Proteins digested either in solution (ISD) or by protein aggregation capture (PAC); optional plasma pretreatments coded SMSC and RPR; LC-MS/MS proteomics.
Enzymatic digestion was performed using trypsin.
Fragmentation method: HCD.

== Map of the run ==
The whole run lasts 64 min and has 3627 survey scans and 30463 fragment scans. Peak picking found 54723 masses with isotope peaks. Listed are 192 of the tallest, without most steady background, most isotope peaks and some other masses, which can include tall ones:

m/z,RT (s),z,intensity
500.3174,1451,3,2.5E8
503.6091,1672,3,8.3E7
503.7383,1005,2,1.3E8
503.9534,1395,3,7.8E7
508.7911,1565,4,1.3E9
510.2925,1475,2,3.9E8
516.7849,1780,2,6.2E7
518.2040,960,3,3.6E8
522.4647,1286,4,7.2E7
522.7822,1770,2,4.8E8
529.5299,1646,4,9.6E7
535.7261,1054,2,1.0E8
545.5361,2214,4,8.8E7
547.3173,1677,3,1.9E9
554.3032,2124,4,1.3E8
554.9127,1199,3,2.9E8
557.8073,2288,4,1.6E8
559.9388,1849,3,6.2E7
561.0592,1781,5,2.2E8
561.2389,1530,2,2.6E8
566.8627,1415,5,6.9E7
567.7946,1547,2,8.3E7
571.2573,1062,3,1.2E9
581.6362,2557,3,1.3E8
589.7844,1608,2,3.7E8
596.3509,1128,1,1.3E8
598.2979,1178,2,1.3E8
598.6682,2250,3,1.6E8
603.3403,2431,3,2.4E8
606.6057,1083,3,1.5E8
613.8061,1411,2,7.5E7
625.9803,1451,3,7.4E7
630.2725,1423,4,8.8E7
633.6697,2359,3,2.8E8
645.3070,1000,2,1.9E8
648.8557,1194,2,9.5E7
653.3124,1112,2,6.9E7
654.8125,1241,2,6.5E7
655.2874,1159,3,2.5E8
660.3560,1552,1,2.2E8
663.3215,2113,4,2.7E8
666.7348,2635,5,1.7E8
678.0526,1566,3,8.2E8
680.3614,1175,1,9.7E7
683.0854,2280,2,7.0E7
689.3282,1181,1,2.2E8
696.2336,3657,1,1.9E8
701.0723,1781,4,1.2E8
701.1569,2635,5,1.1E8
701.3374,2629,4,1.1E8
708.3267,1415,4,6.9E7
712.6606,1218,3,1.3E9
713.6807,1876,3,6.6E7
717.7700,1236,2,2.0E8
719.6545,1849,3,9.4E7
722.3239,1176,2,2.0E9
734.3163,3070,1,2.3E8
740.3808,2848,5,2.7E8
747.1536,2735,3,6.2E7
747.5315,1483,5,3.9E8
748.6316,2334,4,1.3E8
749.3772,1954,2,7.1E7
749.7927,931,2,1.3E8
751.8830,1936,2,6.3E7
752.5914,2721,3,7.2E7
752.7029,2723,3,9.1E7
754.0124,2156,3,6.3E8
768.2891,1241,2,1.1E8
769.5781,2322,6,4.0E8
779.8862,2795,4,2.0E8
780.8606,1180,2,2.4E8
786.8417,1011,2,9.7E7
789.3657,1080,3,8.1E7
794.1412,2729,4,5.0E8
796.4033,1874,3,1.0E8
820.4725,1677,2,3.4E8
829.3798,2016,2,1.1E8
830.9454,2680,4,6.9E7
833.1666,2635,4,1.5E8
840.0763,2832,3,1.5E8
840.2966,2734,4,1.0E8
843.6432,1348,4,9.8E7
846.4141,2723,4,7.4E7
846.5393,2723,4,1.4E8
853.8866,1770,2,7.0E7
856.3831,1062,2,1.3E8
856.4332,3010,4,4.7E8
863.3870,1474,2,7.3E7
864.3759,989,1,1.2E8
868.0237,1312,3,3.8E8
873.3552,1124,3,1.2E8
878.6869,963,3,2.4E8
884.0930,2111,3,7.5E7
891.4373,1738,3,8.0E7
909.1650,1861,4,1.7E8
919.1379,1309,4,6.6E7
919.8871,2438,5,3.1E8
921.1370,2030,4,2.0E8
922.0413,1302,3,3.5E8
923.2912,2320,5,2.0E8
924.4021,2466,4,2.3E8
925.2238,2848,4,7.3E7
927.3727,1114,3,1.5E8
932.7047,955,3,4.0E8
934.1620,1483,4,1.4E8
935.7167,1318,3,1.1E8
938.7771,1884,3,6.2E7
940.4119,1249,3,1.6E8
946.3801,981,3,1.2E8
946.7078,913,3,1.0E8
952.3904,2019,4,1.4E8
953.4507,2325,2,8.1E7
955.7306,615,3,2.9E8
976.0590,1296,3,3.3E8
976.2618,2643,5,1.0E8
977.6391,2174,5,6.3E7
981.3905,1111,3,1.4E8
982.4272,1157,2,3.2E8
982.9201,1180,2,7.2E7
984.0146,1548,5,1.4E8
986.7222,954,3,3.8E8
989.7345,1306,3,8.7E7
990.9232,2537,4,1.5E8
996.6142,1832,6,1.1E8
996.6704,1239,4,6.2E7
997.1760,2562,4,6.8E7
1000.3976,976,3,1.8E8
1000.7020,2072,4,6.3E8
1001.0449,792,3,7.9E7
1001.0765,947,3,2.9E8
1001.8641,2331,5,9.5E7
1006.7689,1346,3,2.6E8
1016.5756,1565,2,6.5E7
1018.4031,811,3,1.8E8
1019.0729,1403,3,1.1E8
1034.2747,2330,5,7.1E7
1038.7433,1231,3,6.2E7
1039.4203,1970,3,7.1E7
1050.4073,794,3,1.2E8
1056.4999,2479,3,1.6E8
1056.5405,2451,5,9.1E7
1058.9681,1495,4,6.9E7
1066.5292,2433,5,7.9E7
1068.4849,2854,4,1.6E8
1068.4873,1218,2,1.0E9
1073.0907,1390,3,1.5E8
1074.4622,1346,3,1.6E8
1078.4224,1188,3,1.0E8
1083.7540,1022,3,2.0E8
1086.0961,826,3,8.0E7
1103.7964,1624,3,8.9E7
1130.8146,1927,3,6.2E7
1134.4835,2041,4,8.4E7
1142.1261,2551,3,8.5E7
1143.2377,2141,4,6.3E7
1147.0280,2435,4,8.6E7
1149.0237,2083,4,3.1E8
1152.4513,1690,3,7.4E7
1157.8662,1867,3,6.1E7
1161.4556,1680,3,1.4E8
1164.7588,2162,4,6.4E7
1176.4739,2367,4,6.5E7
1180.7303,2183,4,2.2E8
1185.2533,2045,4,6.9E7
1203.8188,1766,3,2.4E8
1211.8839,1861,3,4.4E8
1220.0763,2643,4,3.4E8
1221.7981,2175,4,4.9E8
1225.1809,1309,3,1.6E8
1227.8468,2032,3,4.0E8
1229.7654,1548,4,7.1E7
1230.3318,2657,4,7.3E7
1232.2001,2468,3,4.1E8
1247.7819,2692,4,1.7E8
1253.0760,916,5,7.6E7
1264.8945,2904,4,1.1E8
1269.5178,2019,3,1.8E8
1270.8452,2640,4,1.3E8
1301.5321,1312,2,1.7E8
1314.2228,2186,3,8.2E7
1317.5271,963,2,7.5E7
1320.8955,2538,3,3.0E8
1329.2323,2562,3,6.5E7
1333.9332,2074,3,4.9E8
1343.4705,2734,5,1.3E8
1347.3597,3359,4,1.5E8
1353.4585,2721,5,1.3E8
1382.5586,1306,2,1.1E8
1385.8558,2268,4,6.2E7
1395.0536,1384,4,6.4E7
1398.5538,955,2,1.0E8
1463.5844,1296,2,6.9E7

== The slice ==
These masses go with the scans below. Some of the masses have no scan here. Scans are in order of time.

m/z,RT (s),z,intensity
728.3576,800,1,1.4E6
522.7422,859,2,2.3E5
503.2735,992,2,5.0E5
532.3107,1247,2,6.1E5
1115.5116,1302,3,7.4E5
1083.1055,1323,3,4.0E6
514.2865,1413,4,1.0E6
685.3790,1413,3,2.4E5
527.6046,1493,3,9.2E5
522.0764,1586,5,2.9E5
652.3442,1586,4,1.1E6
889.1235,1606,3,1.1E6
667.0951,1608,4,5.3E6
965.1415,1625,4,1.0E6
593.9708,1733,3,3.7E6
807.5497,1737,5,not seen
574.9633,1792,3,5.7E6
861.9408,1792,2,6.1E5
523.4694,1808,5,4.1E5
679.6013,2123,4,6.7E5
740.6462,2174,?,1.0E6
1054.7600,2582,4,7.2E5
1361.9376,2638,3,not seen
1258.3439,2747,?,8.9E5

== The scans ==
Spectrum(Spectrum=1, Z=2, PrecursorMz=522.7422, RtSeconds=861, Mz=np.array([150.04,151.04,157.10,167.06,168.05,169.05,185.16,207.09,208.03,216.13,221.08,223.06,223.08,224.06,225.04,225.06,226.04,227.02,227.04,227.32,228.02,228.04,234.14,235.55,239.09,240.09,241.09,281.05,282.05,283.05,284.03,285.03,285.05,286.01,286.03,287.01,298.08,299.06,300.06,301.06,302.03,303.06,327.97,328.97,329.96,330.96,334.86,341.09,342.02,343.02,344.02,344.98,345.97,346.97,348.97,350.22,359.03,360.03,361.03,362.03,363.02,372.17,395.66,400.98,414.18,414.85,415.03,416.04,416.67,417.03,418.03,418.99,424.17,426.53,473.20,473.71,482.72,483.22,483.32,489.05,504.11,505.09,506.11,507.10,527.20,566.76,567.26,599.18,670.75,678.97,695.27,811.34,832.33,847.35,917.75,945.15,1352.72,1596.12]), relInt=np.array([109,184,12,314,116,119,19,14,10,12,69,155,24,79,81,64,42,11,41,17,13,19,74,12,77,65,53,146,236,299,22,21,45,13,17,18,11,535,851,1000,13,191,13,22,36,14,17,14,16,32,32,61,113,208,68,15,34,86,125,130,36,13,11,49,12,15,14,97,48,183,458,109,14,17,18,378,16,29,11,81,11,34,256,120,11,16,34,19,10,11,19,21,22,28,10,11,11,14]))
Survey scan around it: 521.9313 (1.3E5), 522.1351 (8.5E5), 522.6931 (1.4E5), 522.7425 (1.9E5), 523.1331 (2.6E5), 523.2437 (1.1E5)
Shortlist:
- VIHC(+57.02)DADSK, long shot
Fragment ions:
185.16	a2
216.13	y2-H2O
234.14	y2
350.22	b3
416.67	y7++
473.20	y8++
695.27	y6
811.34	b7
832.33	y7

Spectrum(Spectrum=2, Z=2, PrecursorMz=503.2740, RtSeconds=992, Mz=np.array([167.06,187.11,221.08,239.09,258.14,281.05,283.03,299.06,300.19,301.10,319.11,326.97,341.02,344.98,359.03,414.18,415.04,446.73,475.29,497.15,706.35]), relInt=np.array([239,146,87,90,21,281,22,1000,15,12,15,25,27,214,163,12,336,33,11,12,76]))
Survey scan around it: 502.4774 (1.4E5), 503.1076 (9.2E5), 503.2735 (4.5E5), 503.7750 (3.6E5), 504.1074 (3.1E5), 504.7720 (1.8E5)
Shortlist:
- LVSC(+57.02)TLGQK, very likely
Fragment ions:
258.14	y2-NH3
300.19	b3
446.73	y8++
706.35	y6

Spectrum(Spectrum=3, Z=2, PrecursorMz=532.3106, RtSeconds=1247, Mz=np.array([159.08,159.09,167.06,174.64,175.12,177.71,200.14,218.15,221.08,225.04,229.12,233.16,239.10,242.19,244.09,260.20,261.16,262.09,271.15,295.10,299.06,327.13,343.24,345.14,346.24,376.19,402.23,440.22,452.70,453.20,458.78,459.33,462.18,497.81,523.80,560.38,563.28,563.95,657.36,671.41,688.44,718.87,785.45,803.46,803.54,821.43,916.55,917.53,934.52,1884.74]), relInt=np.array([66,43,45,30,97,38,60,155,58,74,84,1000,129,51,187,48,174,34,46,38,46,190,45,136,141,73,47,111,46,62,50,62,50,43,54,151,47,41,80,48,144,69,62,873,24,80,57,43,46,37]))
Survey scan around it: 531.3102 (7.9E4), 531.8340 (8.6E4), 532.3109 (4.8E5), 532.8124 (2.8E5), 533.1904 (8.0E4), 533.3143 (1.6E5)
Shortlist:
- FIDQTLKAK, near certain
Fragment ions:
200.14	y2-H2O
218.15	y2
229.12	internal ID
233.16	a2
242.19	internal LK
244.09	internal DQ
261.16	b2
327.13	internal DQT-H2O
343.24	internal TLK
345.14	internal DQT
346.24	y3
376.19	b3
402.23	y7++
458.78	y8++
459.33	y4
523.80	prec-NH3++
560.38	y5
671.41	y6-NH3
688.44	y6
785.45	y7-H2O
803.46	y7
916.55	y8

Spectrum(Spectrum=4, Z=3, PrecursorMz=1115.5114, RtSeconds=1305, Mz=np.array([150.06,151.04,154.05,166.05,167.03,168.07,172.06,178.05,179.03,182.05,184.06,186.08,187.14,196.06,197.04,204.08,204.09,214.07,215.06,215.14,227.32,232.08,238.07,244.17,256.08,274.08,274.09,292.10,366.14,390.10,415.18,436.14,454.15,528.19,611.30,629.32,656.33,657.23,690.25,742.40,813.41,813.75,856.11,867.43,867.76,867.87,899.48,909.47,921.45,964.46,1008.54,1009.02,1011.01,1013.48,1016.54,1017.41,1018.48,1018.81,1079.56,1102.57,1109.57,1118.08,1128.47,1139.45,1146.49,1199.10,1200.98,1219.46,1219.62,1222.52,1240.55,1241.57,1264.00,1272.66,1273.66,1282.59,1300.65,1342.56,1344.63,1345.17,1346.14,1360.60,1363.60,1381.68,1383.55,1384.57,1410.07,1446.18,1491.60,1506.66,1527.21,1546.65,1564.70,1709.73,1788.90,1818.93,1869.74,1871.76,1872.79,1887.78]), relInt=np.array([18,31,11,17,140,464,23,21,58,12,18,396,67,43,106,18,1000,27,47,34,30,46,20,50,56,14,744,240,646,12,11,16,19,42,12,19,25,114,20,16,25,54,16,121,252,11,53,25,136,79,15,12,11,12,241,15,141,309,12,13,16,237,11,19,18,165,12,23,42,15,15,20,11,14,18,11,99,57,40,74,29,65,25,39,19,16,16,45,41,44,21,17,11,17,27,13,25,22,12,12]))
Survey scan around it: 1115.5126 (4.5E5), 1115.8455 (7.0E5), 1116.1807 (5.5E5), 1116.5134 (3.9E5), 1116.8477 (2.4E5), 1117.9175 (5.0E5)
Shortlist: no confident match

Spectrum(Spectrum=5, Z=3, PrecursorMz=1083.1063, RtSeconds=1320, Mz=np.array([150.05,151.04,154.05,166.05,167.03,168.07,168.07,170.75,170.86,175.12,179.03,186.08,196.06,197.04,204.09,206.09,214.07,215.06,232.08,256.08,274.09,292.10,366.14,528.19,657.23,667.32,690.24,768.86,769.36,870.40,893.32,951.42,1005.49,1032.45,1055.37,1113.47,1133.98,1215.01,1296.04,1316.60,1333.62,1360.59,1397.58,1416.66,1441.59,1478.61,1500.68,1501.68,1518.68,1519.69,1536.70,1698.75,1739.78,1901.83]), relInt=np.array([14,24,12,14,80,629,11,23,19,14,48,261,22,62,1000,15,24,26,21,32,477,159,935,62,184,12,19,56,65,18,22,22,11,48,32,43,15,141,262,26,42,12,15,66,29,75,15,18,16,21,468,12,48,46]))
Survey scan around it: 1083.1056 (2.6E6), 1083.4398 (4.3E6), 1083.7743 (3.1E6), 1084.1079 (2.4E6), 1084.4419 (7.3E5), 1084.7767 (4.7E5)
Shortlist: unidentified

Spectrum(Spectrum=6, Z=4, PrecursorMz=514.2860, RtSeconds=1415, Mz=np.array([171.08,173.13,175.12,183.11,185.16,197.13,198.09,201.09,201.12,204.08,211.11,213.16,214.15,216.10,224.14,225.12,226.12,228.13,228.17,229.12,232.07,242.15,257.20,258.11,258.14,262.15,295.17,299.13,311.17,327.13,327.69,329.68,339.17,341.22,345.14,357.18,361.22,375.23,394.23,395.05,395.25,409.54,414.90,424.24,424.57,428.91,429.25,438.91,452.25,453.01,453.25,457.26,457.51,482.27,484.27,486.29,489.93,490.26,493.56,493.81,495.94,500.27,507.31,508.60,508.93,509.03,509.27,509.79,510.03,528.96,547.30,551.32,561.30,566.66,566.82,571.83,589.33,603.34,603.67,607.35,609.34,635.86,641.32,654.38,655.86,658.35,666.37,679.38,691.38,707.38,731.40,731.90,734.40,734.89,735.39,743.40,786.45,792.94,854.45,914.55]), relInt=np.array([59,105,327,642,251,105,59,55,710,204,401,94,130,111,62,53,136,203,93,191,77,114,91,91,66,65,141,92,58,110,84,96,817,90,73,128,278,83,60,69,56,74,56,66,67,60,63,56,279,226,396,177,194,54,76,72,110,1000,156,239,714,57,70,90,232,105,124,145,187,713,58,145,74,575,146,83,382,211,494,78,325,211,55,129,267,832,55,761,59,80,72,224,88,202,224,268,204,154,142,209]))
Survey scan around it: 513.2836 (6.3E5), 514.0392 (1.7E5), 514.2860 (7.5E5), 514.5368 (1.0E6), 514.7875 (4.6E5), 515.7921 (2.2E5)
Shortlist:
- EVQLVQSGAEVKKPGESLR, near certain
Fragment ions:
175.12	y1
185.16	internal LV-CO
198.09	internal QS-H2O
201.09	internal AE
201.12	a2
211.11	b2-H2O
213.16	internal LV
214.15	internal QL-CO
216.10	internal QS
228.13	internal VQ
228.17	internal VK
229.12	b2
242.15	internal QL
257.20	internal KK
258.11	internal GAE
329.68	y6++
339.17	b3-H2O
341.22	internal VQL
345.14	internal SGAE
357.18	b3
375.23	y3
424.24	y12+++
424.57	y12+++ iso1
452.25	b4-H2O
453.25	y13+++
457.26	y17++++
457.51	y17++++ iso1
495.94	y14+++
507.31	y9++
509.79	prec-H2O++++
510.03	prec-H2O++++ iso1
528.96	y15+++
551.32	b5-H2O
561.30	y5
566.66	y16+++
571.83	y10++
607.35	y11++
609.34	y17+++
635.86	y12++
658.35	y6
679.38	y13++
734.40	y14-H2O++
734.89	y14-NH3++
735.39	y14-NH3++ iso1
743.40	y14++
786.45	y7
792.94	y15++
914.55	y8

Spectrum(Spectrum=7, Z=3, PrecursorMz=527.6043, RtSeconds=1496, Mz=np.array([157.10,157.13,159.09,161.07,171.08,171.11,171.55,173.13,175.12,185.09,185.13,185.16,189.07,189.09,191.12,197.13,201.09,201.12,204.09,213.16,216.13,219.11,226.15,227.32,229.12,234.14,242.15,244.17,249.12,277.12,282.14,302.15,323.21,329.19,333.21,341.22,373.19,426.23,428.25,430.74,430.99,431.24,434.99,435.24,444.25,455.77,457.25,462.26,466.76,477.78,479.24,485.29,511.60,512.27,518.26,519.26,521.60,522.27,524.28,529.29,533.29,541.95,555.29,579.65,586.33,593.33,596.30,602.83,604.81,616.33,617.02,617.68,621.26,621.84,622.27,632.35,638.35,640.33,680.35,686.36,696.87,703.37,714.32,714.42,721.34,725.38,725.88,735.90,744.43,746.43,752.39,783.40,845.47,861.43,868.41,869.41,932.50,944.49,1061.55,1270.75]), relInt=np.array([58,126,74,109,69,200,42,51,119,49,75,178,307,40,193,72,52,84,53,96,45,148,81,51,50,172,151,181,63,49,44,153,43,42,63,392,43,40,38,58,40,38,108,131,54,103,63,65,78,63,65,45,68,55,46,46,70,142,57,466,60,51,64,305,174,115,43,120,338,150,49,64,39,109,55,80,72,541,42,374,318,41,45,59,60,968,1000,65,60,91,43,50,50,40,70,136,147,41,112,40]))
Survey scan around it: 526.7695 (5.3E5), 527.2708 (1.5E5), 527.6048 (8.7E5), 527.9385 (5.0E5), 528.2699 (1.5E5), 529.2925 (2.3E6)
Shortlist:
- MGLAFESTKSTSPPK, near certain
Fragment ions:
157.10	internal SP-CO
157.13	internal LA-CO
161.07	a2
171.08	internal ST-H2O
171.11	y3++
185.09	internal SP
185.13	internal LA
189.07	b2
189.09	internal ST
191.12	internal AF-CO
216.13	internal KS
219.11	internal AF
226.15	y2-H2O
242.15	internal GLA
244.17	y2
249.12	internal FE-CO
277.12	internal FE
282.14	internal SPP
302.15	b3
323.21	y3-H2O
341.22	y3
373.19	b4
428.25	y4
466.76	y9++
512.27	y5-NH3
521.60	prec-H2O+++
522.27	y10-H2O++
596.30	y11-NH3++
604.81	y11++
616.33	y6
640.33	y12++
696.87	y13++
725.38	y14++
725.88	y14++ iso1
744.43	y7
845.47	y8
932.50	y9
1061.55	y10

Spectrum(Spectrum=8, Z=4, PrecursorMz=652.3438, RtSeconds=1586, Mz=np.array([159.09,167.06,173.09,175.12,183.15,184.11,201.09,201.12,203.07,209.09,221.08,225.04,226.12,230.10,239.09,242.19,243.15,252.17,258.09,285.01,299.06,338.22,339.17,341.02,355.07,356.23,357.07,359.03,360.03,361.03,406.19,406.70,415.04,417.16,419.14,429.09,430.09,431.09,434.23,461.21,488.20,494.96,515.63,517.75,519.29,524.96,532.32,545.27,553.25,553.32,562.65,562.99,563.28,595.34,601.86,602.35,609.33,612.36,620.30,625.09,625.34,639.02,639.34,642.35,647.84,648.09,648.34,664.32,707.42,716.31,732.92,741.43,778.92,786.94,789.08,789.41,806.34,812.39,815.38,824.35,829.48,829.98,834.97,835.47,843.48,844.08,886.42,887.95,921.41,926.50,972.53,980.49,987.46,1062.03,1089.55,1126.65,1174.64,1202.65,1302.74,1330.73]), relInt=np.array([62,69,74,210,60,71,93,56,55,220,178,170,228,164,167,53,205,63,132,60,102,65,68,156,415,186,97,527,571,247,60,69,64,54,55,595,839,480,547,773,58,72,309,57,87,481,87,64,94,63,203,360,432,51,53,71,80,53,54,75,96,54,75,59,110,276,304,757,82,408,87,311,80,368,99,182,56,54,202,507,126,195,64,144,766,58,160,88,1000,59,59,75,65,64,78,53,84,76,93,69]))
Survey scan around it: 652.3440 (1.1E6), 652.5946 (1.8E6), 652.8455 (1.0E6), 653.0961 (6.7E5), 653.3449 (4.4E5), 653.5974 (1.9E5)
Shortlist:
- NKLKYGQTIRPIC(+57.02)LPC(+57.02)TEGTTR, near certain
Fragment ions:
175.12	y1
226.12	b2-NH3
230.10	internal PC(+57.02)-CO
242.19	internal KL
243.15	b2
258.09	internal PC(+57.02)
338.22	b3-H2O
356.23	b3
434.23	y4
461.21	y8++
517.75	y9++
524.96	b13+++
545.27	y5-H2O
562.65	b14+++
562.99	b14+++ iso1
563.28	y5
601.86	b10++
602.35	b10++ iso1
647.84	prec-H2O++++
648.09	prec-NH3++++
648.34	prec-NH3++++ iso1
664.32	y6
786.94	b13++
806.34	y7-H2O
824.35	y7
834.97	b14-NH3++
843.48	b14++
887.95	y15++
921.41	y8
980.49	y17++
1062.03	y18++

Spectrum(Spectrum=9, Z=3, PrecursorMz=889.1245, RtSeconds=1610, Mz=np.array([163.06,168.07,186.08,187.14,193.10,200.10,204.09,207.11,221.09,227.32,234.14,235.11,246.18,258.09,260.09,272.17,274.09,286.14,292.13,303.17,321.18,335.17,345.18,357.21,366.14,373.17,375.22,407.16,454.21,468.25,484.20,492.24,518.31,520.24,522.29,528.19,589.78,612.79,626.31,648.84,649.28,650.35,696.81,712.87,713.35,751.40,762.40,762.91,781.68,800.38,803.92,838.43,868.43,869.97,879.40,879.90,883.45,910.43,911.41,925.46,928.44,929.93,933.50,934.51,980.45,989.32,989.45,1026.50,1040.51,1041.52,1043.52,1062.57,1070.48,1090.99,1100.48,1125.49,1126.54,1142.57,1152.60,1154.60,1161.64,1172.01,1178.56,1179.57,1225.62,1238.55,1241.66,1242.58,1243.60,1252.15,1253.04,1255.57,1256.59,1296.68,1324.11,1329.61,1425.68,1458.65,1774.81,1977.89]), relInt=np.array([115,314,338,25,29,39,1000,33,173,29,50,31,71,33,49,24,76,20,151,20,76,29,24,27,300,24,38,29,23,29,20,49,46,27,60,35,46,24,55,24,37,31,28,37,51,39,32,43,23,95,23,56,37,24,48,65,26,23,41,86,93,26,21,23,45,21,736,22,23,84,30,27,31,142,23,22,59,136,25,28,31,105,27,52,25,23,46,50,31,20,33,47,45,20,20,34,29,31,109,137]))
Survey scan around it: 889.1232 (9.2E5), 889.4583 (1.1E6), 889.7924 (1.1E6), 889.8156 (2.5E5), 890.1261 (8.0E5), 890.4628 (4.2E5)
Shortlist:
- YGAATFTRTGKAAQVTIQSSGTFSSK, near certain
Fragment ions:
193.10	a2
200.10	internal GAA
221.09	b2
234.14	y2
292.13	b3
321.18	y3
468.25	y4
626.31	y6
648.84	b13++
712.87	b14++
713.35	y7
762.40	b15++
762.91	b15++ iso1
800.38	y8
803.92	b16-H2O++
868.43	b8
883.45	prec-NH3+++
910.43	y9-H2O
911.41	y9-NH3
928.44	y9
933.50	b18++
1026.50	b10
1041.52	y10
1142.57	y11
1154.60	b11
1225.62	b12
1296.68	b13

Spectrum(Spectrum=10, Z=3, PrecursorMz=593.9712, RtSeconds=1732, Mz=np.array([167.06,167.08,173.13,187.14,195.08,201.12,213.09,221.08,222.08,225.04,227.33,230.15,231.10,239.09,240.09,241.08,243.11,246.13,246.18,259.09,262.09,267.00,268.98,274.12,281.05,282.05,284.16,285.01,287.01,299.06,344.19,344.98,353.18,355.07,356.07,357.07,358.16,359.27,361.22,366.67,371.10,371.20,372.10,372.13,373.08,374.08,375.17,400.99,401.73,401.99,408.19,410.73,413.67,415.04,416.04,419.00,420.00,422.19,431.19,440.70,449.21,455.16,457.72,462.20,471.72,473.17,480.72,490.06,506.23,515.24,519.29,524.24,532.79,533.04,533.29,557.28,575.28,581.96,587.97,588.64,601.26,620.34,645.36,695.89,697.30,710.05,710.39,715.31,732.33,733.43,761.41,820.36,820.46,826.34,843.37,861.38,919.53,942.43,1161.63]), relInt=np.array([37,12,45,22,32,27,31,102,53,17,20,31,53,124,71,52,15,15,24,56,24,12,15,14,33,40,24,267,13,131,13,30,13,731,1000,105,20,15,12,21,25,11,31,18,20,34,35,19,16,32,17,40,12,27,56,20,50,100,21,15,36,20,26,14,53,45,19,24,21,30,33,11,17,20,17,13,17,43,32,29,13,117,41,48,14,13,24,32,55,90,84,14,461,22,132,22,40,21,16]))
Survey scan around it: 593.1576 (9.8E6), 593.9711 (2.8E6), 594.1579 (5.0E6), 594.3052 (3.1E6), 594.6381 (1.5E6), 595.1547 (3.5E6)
Shortlist:
- EEMTKNQVSLTC(+57.02)LVK, near certain
Fragment ions:
231.10	a2
241.08	b2-H2O
246.18	y2
259.09	b2
344.19	internal TKN
358.16	b6-H2O++
359.27	y3
371.20	internal KNQ
372.13	b3-H2O
375.17	internal LTC(+57.02)
401.73	y7-H2O++
410.73	y7++
422.19	b7-H2O++
431.19	b7++
462.20	internal SLTC(+57.02)
471.72	b8-H2O++
473.17	b4-H2O
480.72	b8++
515.24	b9-H2O++
519.29	y4
524.24	b9++
587.97	prec-H2O+++
601.26	b5-H2O
620.34	y5
645.36	y11++
695.89	y12++
715.31	b6-H2O
733.43	y6
761.41	y13++
820.46	y7
843.37	b7-H2O
861.38	b7
919.53	y8
942.43	b8-H2O
1161.63	y10

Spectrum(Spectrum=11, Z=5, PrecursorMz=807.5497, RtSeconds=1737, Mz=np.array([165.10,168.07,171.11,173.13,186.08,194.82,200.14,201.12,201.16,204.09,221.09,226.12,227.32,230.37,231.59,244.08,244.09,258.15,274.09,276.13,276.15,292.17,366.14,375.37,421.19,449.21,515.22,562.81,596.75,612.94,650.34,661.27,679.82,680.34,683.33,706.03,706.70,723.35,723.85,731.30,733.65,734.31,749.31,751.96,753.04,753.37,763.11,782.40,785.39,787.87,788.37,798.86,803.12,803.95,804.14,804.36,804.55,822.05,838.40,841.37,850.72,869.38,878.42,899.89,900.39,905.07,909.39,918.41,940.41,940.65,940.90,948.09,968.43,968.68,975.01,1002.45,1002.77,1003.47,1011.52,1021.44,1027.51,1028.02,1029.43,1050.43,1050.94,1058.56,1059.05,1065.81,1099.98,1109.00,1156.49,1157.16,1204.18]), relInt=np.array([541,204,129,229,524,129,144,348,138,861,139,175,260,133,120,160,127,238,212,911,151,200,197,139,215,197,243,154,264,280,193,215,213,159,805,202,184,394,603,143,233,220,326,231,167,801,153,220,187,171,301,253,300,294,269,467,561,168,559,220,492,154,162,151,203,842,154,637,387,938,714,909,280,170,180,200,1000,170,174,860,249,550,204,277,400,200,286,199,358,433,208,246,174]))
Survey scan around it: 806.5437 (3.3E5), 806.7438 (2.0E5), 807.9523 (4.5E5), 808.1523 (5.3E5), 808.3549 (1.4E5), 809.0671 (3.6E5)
Shortlist:
- FQYKC(+57.02)NMGYEYSERGDAVC(+57.02)TESGWRPLPSC(+57.02)EEK, near certain
Fragment ions:
244.09	internal GDA
258.15	y2-H2O
276.13	b2
276.15	y2
421.19	b6++
515.22	b8++
596.75	b9++
661.27	b10++
679.82	y11++
723.35	y12++
723.85	y12++ iso1
731.30	y6-H2O
733.65	b18+++
749.31	y6
787.87	y13++
788.37	y13++ iso1
803.95	prec-H2O^5
804.14	prec-NH3^5
838.40	y14++
841.37	b6
850.72	y22+++
905.07	y23+++
909.39	y15-H2O++
918.41	y15++
948.09	y24+++
1002.45	y25+++
1003.47	y17++
1021.44	y26+++
1029.43	b8
1050.43	b17++
1050.94	b17++ iso1
1099.98	b18++
1156.49	y29+++
1157.16	b29+++

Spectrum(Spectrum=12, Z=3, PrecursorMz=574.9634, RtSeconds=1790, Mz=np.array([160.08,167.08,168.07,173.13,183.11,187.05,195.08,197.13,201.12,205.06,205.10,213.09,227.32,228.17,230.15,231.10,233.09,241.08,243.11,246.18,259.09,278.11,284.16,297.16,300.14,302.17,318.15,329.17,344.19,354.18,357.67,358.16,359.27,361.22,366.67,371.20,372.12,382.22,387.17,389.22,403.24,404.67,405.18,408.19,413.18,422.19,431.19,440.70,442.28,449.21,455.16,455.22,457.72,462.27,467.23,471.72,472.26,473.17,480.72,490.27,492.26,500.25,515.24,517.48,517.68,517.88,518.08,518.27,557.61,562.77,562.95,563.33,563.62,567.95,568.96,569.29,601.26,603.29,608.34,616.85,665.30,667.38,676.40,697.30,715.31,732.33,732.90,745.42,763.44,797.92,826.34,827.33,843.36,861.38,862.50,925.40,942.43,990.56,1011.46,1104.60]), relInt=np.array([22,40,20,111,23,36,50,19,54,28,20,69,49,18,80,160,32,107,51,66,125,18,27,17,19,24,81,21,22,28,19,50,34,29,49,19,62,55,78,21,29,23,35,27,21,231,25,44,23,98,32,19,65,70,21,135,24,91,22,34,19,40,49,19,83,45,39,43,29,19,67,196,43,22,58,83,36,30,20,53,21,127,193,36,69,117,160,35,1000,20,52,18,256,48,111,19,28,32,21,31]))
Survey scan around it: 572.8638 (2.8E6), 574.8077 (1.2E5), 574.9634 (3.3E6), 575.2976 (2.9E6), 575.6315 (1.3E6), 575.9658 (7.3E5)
Against scan 10, this peptide measures about 57.02 Da lighter. The peaks in common include that scan's b2, b7, b7++, b8++, y2 and y3. Moved by the same mass, divided by the ion's charge: that scan's y4 to 462.27, y5 to 563.33, y6 to 676.40, y7 to 763.44, y7++ to 382.22.
Shortlist:
- EEMTKNQVSLTCLVK, near certain
Fragment ions:
173.13	internal SL-CO
183.11	internal SL-H2O
187.05	internal TC-H2O
201.12	internal SL
205.06	internal TC
205.10	internal MT-CO
228.17	y2-H2O
230.15	internal TK
231.10	a2
233.09	internal MT
241.08	b2-H2O
243.11	internal NQ
246.18	y2
259.09	b2
284.16	internal SLT-H2O
300.14	internal LTC-H2O
302.17	internal SLT
318.15	internal LTC
344.19	internal TKN
358.16	b6-H2O++
359.27	y3
371.20	internal KNQ
372.12	b3-H2O
382.22	y7++
405.18	internal SLTC
422.19	b7-H2O++
431.19	b7++
462.27	y4
471.72	b8-H2O++
473.17	b4-H2O
480.72	b8++
515.24	b9-H2O++
563.33	y5
568.96	prec-H2O+++
569.29	prec-H2O+++ iso1
601.26	b5-H2O
608.34	y11-NH3++
616.85	y11++
667.38	y12++
676.40	y6
715.31	b6-H2O
732.90	y13++
745.42	y7-H2O
763.44	y7
843.36	b7-H2O
861.38	b7
862.50	y8
942.43	b8-H2O
990.56	y9
1104.60	y10

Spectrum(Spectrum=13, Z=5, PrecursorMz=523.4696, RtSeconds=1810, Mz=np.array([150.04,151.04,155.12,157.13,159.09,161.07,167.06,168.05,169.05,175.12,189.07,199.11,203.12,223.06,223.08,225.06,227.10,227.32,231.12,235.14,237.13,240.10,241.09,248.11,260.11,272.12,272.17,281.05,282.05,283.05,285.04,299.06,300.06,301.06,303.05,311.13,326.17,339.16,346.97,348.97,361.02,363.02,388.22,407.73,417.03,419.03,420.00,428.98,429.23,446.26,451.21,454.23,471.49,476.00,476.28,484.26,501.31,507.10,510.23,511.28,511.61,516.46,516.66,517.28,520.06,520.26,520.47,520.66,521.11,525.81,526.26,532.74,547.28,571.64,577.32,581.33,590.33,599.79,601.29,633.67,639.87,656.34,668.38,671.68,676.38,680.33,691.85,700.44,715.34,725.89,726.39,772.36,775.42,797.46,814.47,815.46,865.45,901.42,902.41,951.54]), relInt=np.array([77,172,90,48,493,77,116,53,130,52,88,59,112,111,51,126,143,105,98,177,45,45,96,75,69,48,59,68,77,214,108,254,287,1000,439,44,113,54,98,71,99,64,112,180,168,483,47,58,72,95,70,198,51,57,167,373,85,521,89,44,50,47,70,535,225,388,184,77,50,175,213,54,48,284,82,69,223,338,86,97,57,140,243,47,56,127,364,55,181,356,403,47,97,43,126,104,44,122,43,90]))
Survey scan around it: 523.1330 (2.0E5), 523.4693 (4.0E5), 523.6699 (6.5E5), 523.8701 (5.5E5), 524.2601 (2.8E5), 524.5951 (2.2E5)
Shortlist:
- PEVQFNWYVDGVEVHNAKTKPR, near certain
Fragment ions:
159.09	immonium W
175.12	y1
199.11	a2
227.10	b2
272.12	internal VDG
272.17	y2
326.17	b3
454.23	b4
476.28	y8++
484.26	y13+++
501.31	y4
517.28	y14+++
520.06	prec-NH3^5
520.26	prec-NH3^5 iso1
520.47	prec-NH3^5 iso2
520.66	prec-NH3^5 iso3
525.81	y9++
571.64	y15+++
581.33	y10-H2O++
590.33	y10++
601.29	b5
633.67	y16+++
639.87	y11++
668.38	y12++
671.68	y17+++
700.44	y6
715.34	b6
725.89	y13++
726.39	y13++ iso1
775.42	y14++
797.46	y7-NH3
901.42	b7
951.54	y8

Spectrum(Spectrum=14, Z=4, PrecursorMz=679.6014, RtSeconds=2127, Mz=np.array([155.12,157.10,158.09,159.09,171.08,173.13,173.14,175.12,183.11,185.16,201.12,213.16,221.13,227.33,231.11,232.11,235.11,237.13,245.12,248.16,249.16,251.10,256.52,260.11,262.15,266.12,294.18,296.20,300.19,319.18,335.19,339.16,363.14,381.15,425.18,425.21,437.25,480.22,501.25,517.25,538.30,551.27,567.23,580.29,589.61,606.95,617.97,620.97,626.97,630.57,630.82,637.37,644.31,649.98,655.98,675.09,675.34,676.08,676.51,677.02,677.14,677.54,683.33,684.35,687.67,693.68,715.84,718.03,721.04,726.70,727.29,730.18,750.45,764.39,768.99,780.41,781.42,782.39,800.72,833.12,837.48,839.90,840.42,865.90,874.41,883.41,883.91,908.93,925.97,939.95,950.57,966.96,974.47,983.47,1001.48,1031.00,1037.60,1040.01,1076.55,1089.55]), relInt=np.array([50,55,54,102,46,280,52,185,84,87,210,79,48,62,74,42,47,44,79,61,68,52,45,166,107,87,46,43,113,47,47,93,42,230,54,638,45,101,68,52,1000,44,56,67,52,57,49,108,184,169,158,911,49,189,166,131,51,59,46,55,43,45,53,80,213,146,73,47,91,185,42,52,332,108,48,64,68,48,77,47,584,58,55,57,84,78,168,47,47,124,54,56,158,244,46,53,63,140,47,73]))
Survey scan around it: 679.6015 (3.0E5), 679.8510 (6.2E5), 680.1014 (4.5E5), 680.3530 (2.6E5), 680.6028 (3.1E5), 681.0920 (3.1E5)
Shortlist:
- VC(+57.02)KEFSHLGKEDFTSLSLVLYSR, near certain
Fragment ions:
158.09	y1-NH3
173.13	internal SL-CO
175.12	y1
183.11	internal SL-H2O
185.16	internal LV-CO
201.12	internal SL
213.16	internal LV
232.11	a2
235.11	internal FS
245.12	y2-NH3
251.10	internal YS
260.11	b2
262.15	y2
300.19	internal SLV
319.18	y5++
425.21	y3
501.25	b8++
517.25	b4
538.30	y4
626.97	b16+++
637.37	y5
655.98	b17+++
675.09	prec-H2O++++
675.34	prec-NH3++++
693.68	b18+++
715.84	b12++
726.70	b19+++
750.45	y6
764.39	b20+++
837.48	y7
839.90	b14++
874.41	b15-H2O++
883.41	b15++
939.95	b16++
950.57	y8
974.47	b17-H2O++
983.47	b17++
1001.48	b8
1031.00	b18-H2O++
1037.60	y9
1040.01	b18++
1089.55	b19++

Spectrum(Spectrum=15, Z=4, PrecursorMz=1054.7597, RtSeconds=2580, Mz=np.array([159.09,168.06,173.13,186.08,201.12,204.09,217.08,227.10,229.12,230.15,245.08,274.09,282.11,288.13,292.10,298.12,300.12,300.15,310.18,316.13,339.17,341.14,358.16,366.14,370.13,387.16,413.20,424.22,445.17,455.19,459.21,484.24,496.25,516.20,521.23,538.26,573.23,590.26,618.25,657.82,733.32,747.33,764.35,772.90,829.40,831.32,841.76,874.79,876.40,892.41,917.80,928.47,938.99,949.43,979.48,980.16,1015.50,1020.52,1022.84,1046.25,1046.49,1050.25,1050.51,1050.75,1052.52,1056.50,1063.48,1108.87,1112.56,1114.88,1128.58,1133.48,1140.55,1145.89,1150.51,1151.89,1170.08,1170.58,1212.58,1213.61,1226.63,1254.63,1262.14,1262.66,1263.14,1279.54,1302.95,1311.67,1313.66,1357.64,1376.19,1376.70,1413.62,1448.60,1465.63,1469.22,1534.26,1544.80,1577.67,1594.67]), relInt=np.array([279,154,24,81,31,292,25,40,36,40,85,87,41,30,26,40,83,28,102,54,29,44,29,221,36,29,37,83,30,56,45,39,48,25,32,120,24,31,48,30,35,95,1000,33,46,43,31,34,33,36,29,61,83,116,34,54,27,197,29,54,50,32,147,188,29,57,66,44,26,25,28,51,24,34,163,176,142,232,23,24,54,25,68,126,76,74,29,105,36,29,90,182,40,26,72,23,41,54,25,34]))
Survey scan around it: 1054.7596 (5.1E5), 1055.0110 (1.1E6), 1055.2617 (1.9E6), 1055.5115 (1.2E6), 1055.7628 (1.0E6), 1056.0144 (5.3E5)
Shortlist:
- DELTKNQVSLTCLVKGFYPSDIAVEWESNGQPENNYK, near certain
Fragment ions:
159.09	immonium W
173.13	internal SL-CO
201.12	internal SL
217.08	a2
227.10	internal PE
229.12	internal DI
230.15	internal TK
245.08	b2
282.11	internal PSD-H2O
288.13	internal EW-CO
298.12	internal EW-H2O
300.12	internal PSD
300.15	internal DIA
310.18	y2
316.13	internal EW
341.14	internal PEN
358.16	b3
387.16	internal SNGQ
413.20	internal PSDI
424.22	y3
445.17	internal EWE
455.19	internal PENN
459.21	b4
484.24	internal PSDIA
496.25	internal KGFY
521.23	y4-NH3
538.26	y4
618.25	internal PENNY
657.82	b12-H2O++
733.32	y12++
747.33	y6-NH3
764.35	y6
772.90	b14++
829.40	b7
841.76	b23+++
874.79	b24+++
892.41	y7
917.80	b25+++
928.47	b8
938.99	b17++
949.43	y8
1015.50	b9
1020.52	b18++
1022.84	b27+++
1050.25	prec-H2O++++
1050.51	prec-NH3++++
1050.75	prec-NH3++++ iso1
1063.48	y9
1108.87	b30+++
1112.56	b20++
1128.58	b10
1133.48	y10-NH3
1150.51	y10
1170.08	b21++
1170.58	b21++ iso1
1226.63	b22++
1262.14	b23++
1279.54	y11
1302.95	b35+++
1311.67	b24++
1376.19	b25++
1376.70	b25++ iso1
1448.60	y12-NH3
1465.63	y12
1469.22	b26++
1544.80	b14
1594.67	y13

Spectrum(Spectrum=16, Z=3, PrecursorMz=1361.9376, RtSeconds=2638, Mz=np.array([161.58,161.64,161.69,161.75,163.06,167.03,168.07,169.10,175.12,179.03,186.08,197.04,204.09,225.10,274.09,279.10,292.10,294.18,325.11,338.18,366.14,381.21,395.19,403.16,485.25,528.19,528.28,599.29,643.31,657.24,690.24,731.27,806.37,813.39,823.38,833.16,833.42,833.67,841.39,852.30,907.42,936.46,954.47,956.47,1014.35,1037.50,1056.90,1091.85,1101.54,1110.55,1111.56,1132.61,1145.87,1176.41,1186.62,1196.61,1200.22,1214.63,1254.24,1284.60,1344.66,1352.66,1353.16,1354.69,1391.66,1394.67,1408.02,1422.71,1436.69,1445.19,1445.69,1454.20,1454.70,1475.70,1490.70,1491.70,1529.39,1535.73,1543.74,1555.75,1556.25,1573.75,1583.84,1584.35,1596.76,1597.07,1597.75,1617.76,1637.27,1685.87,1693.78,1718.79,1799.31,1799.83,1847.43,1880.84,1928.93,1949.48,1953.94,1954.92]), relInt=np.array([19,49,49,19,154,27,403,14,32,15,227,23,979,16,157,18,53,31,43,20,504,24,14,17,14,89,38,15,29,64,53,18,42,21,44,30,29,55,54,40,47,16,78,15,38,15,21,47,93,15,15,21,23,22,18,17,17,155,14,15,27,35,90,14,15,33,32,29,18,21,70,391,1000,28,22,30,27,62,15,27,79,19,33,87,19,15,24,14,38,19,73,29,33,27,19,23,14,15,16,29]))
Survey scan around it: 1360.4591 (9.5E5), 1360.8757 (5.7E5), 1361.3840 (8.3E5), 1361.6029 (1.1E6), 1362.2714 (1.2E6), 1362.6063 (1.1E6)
Shortlist:
- ELC(+57.02)TISHIFIPAMGNITYDFSFK with an N-glycan of about 1378 Da, composition not settled, taking the precursor as the M+1 isotope peak, very likely
Fragment ions:
168.07	oxonium HexNAc-2H2O
169.10	internal PA
186.08	oxonium HexNAc-H2O
204.09	oxonium HexNAc
225.10	internal SH
279.10	internal YD
294.18	y2
338.18	internal ISH
366.14	oxonium HexHexNAc
381.21	y3
403.16	b3
485.25	internal SHIF
528.19	oxonium Hex2HexNAc
528.28	y4
599.29	b5-H2O
643.31	y5
806.37	y6
813.39	a7
823.38	b7-H2O
841.39	b7
907.42	y7
936.46	b8-H2O
954.47	b8
1037.50	Y2+++
1101.54	b9
1196.61	b10-H2O
1214.63	b10
1352.66	Y0++
1353.16	Y0++ iso1
1454.20	Y1++
1454.70	Y1++ iso1
1490.70	y13
1491.70	y13 iso1
1555.75	Y2++
1556.25	Y2++ iso1

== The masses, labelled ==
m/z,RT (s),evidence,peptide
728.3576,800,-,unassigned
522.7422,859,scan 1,VIHC(+57.02)DADSK (only a guess)
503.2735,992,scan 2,LVSC(+57.02)TLGQK
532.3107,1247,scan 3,FIDQTLKAK
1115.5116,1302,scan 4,unassigned
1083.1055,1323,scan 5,unassigned
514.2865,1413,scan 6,EVQLVQSGAEVKKPGESLR
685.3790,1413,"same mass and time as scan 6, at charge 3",EVQLVQSGAEVKKPGESLR
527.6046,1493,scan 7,MGLAFESTKSTSPPK
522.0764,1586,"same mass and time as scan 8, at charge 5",NKLKYGQTIRPIC(+57.02)LPC(+57.02)TEGTTR
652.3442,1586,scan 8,NKLKYGQTIRPIC(+57.02)LPC(+57.02)TEGTTR
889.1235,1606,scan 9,YGAATFTRTGKAAQVTIQSSGTFSSK
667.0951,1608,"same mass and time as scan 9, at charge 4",YGAATFTRTGKAAQVTIQSSGTFSSK
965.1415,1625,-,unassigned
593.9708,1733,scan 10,EEMTKNQVSLTC(+57.02)LVK
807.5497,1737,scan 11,FQYKC(+57.02)NMGYEYSERGDAVC(+57.02)TESGWRPLPSC(+57.02)EEK
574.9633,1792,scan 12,EEMTKNQVSLTCLVK
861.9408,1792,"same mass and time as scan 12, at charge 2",EEMTKNQVSLTCLVK
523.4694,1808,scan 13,PEVQFNWYVDGVEVHNAKTKPR
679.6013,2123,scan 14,VC(+57.02)KEFSHLGKEDFTSLSLVLYSR
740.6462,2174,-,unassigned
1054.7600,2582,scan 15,DELTKNQVSLTCLVKGFYPSDIAVEWESNGQPENNYK
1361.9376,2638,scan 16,"ELC(+57.02)TISHIFIPAMGNITYDFSFK carrying about 1378 Da of N-glycan of unsettled composition, taking the precursor as the M+1 isotope peak"
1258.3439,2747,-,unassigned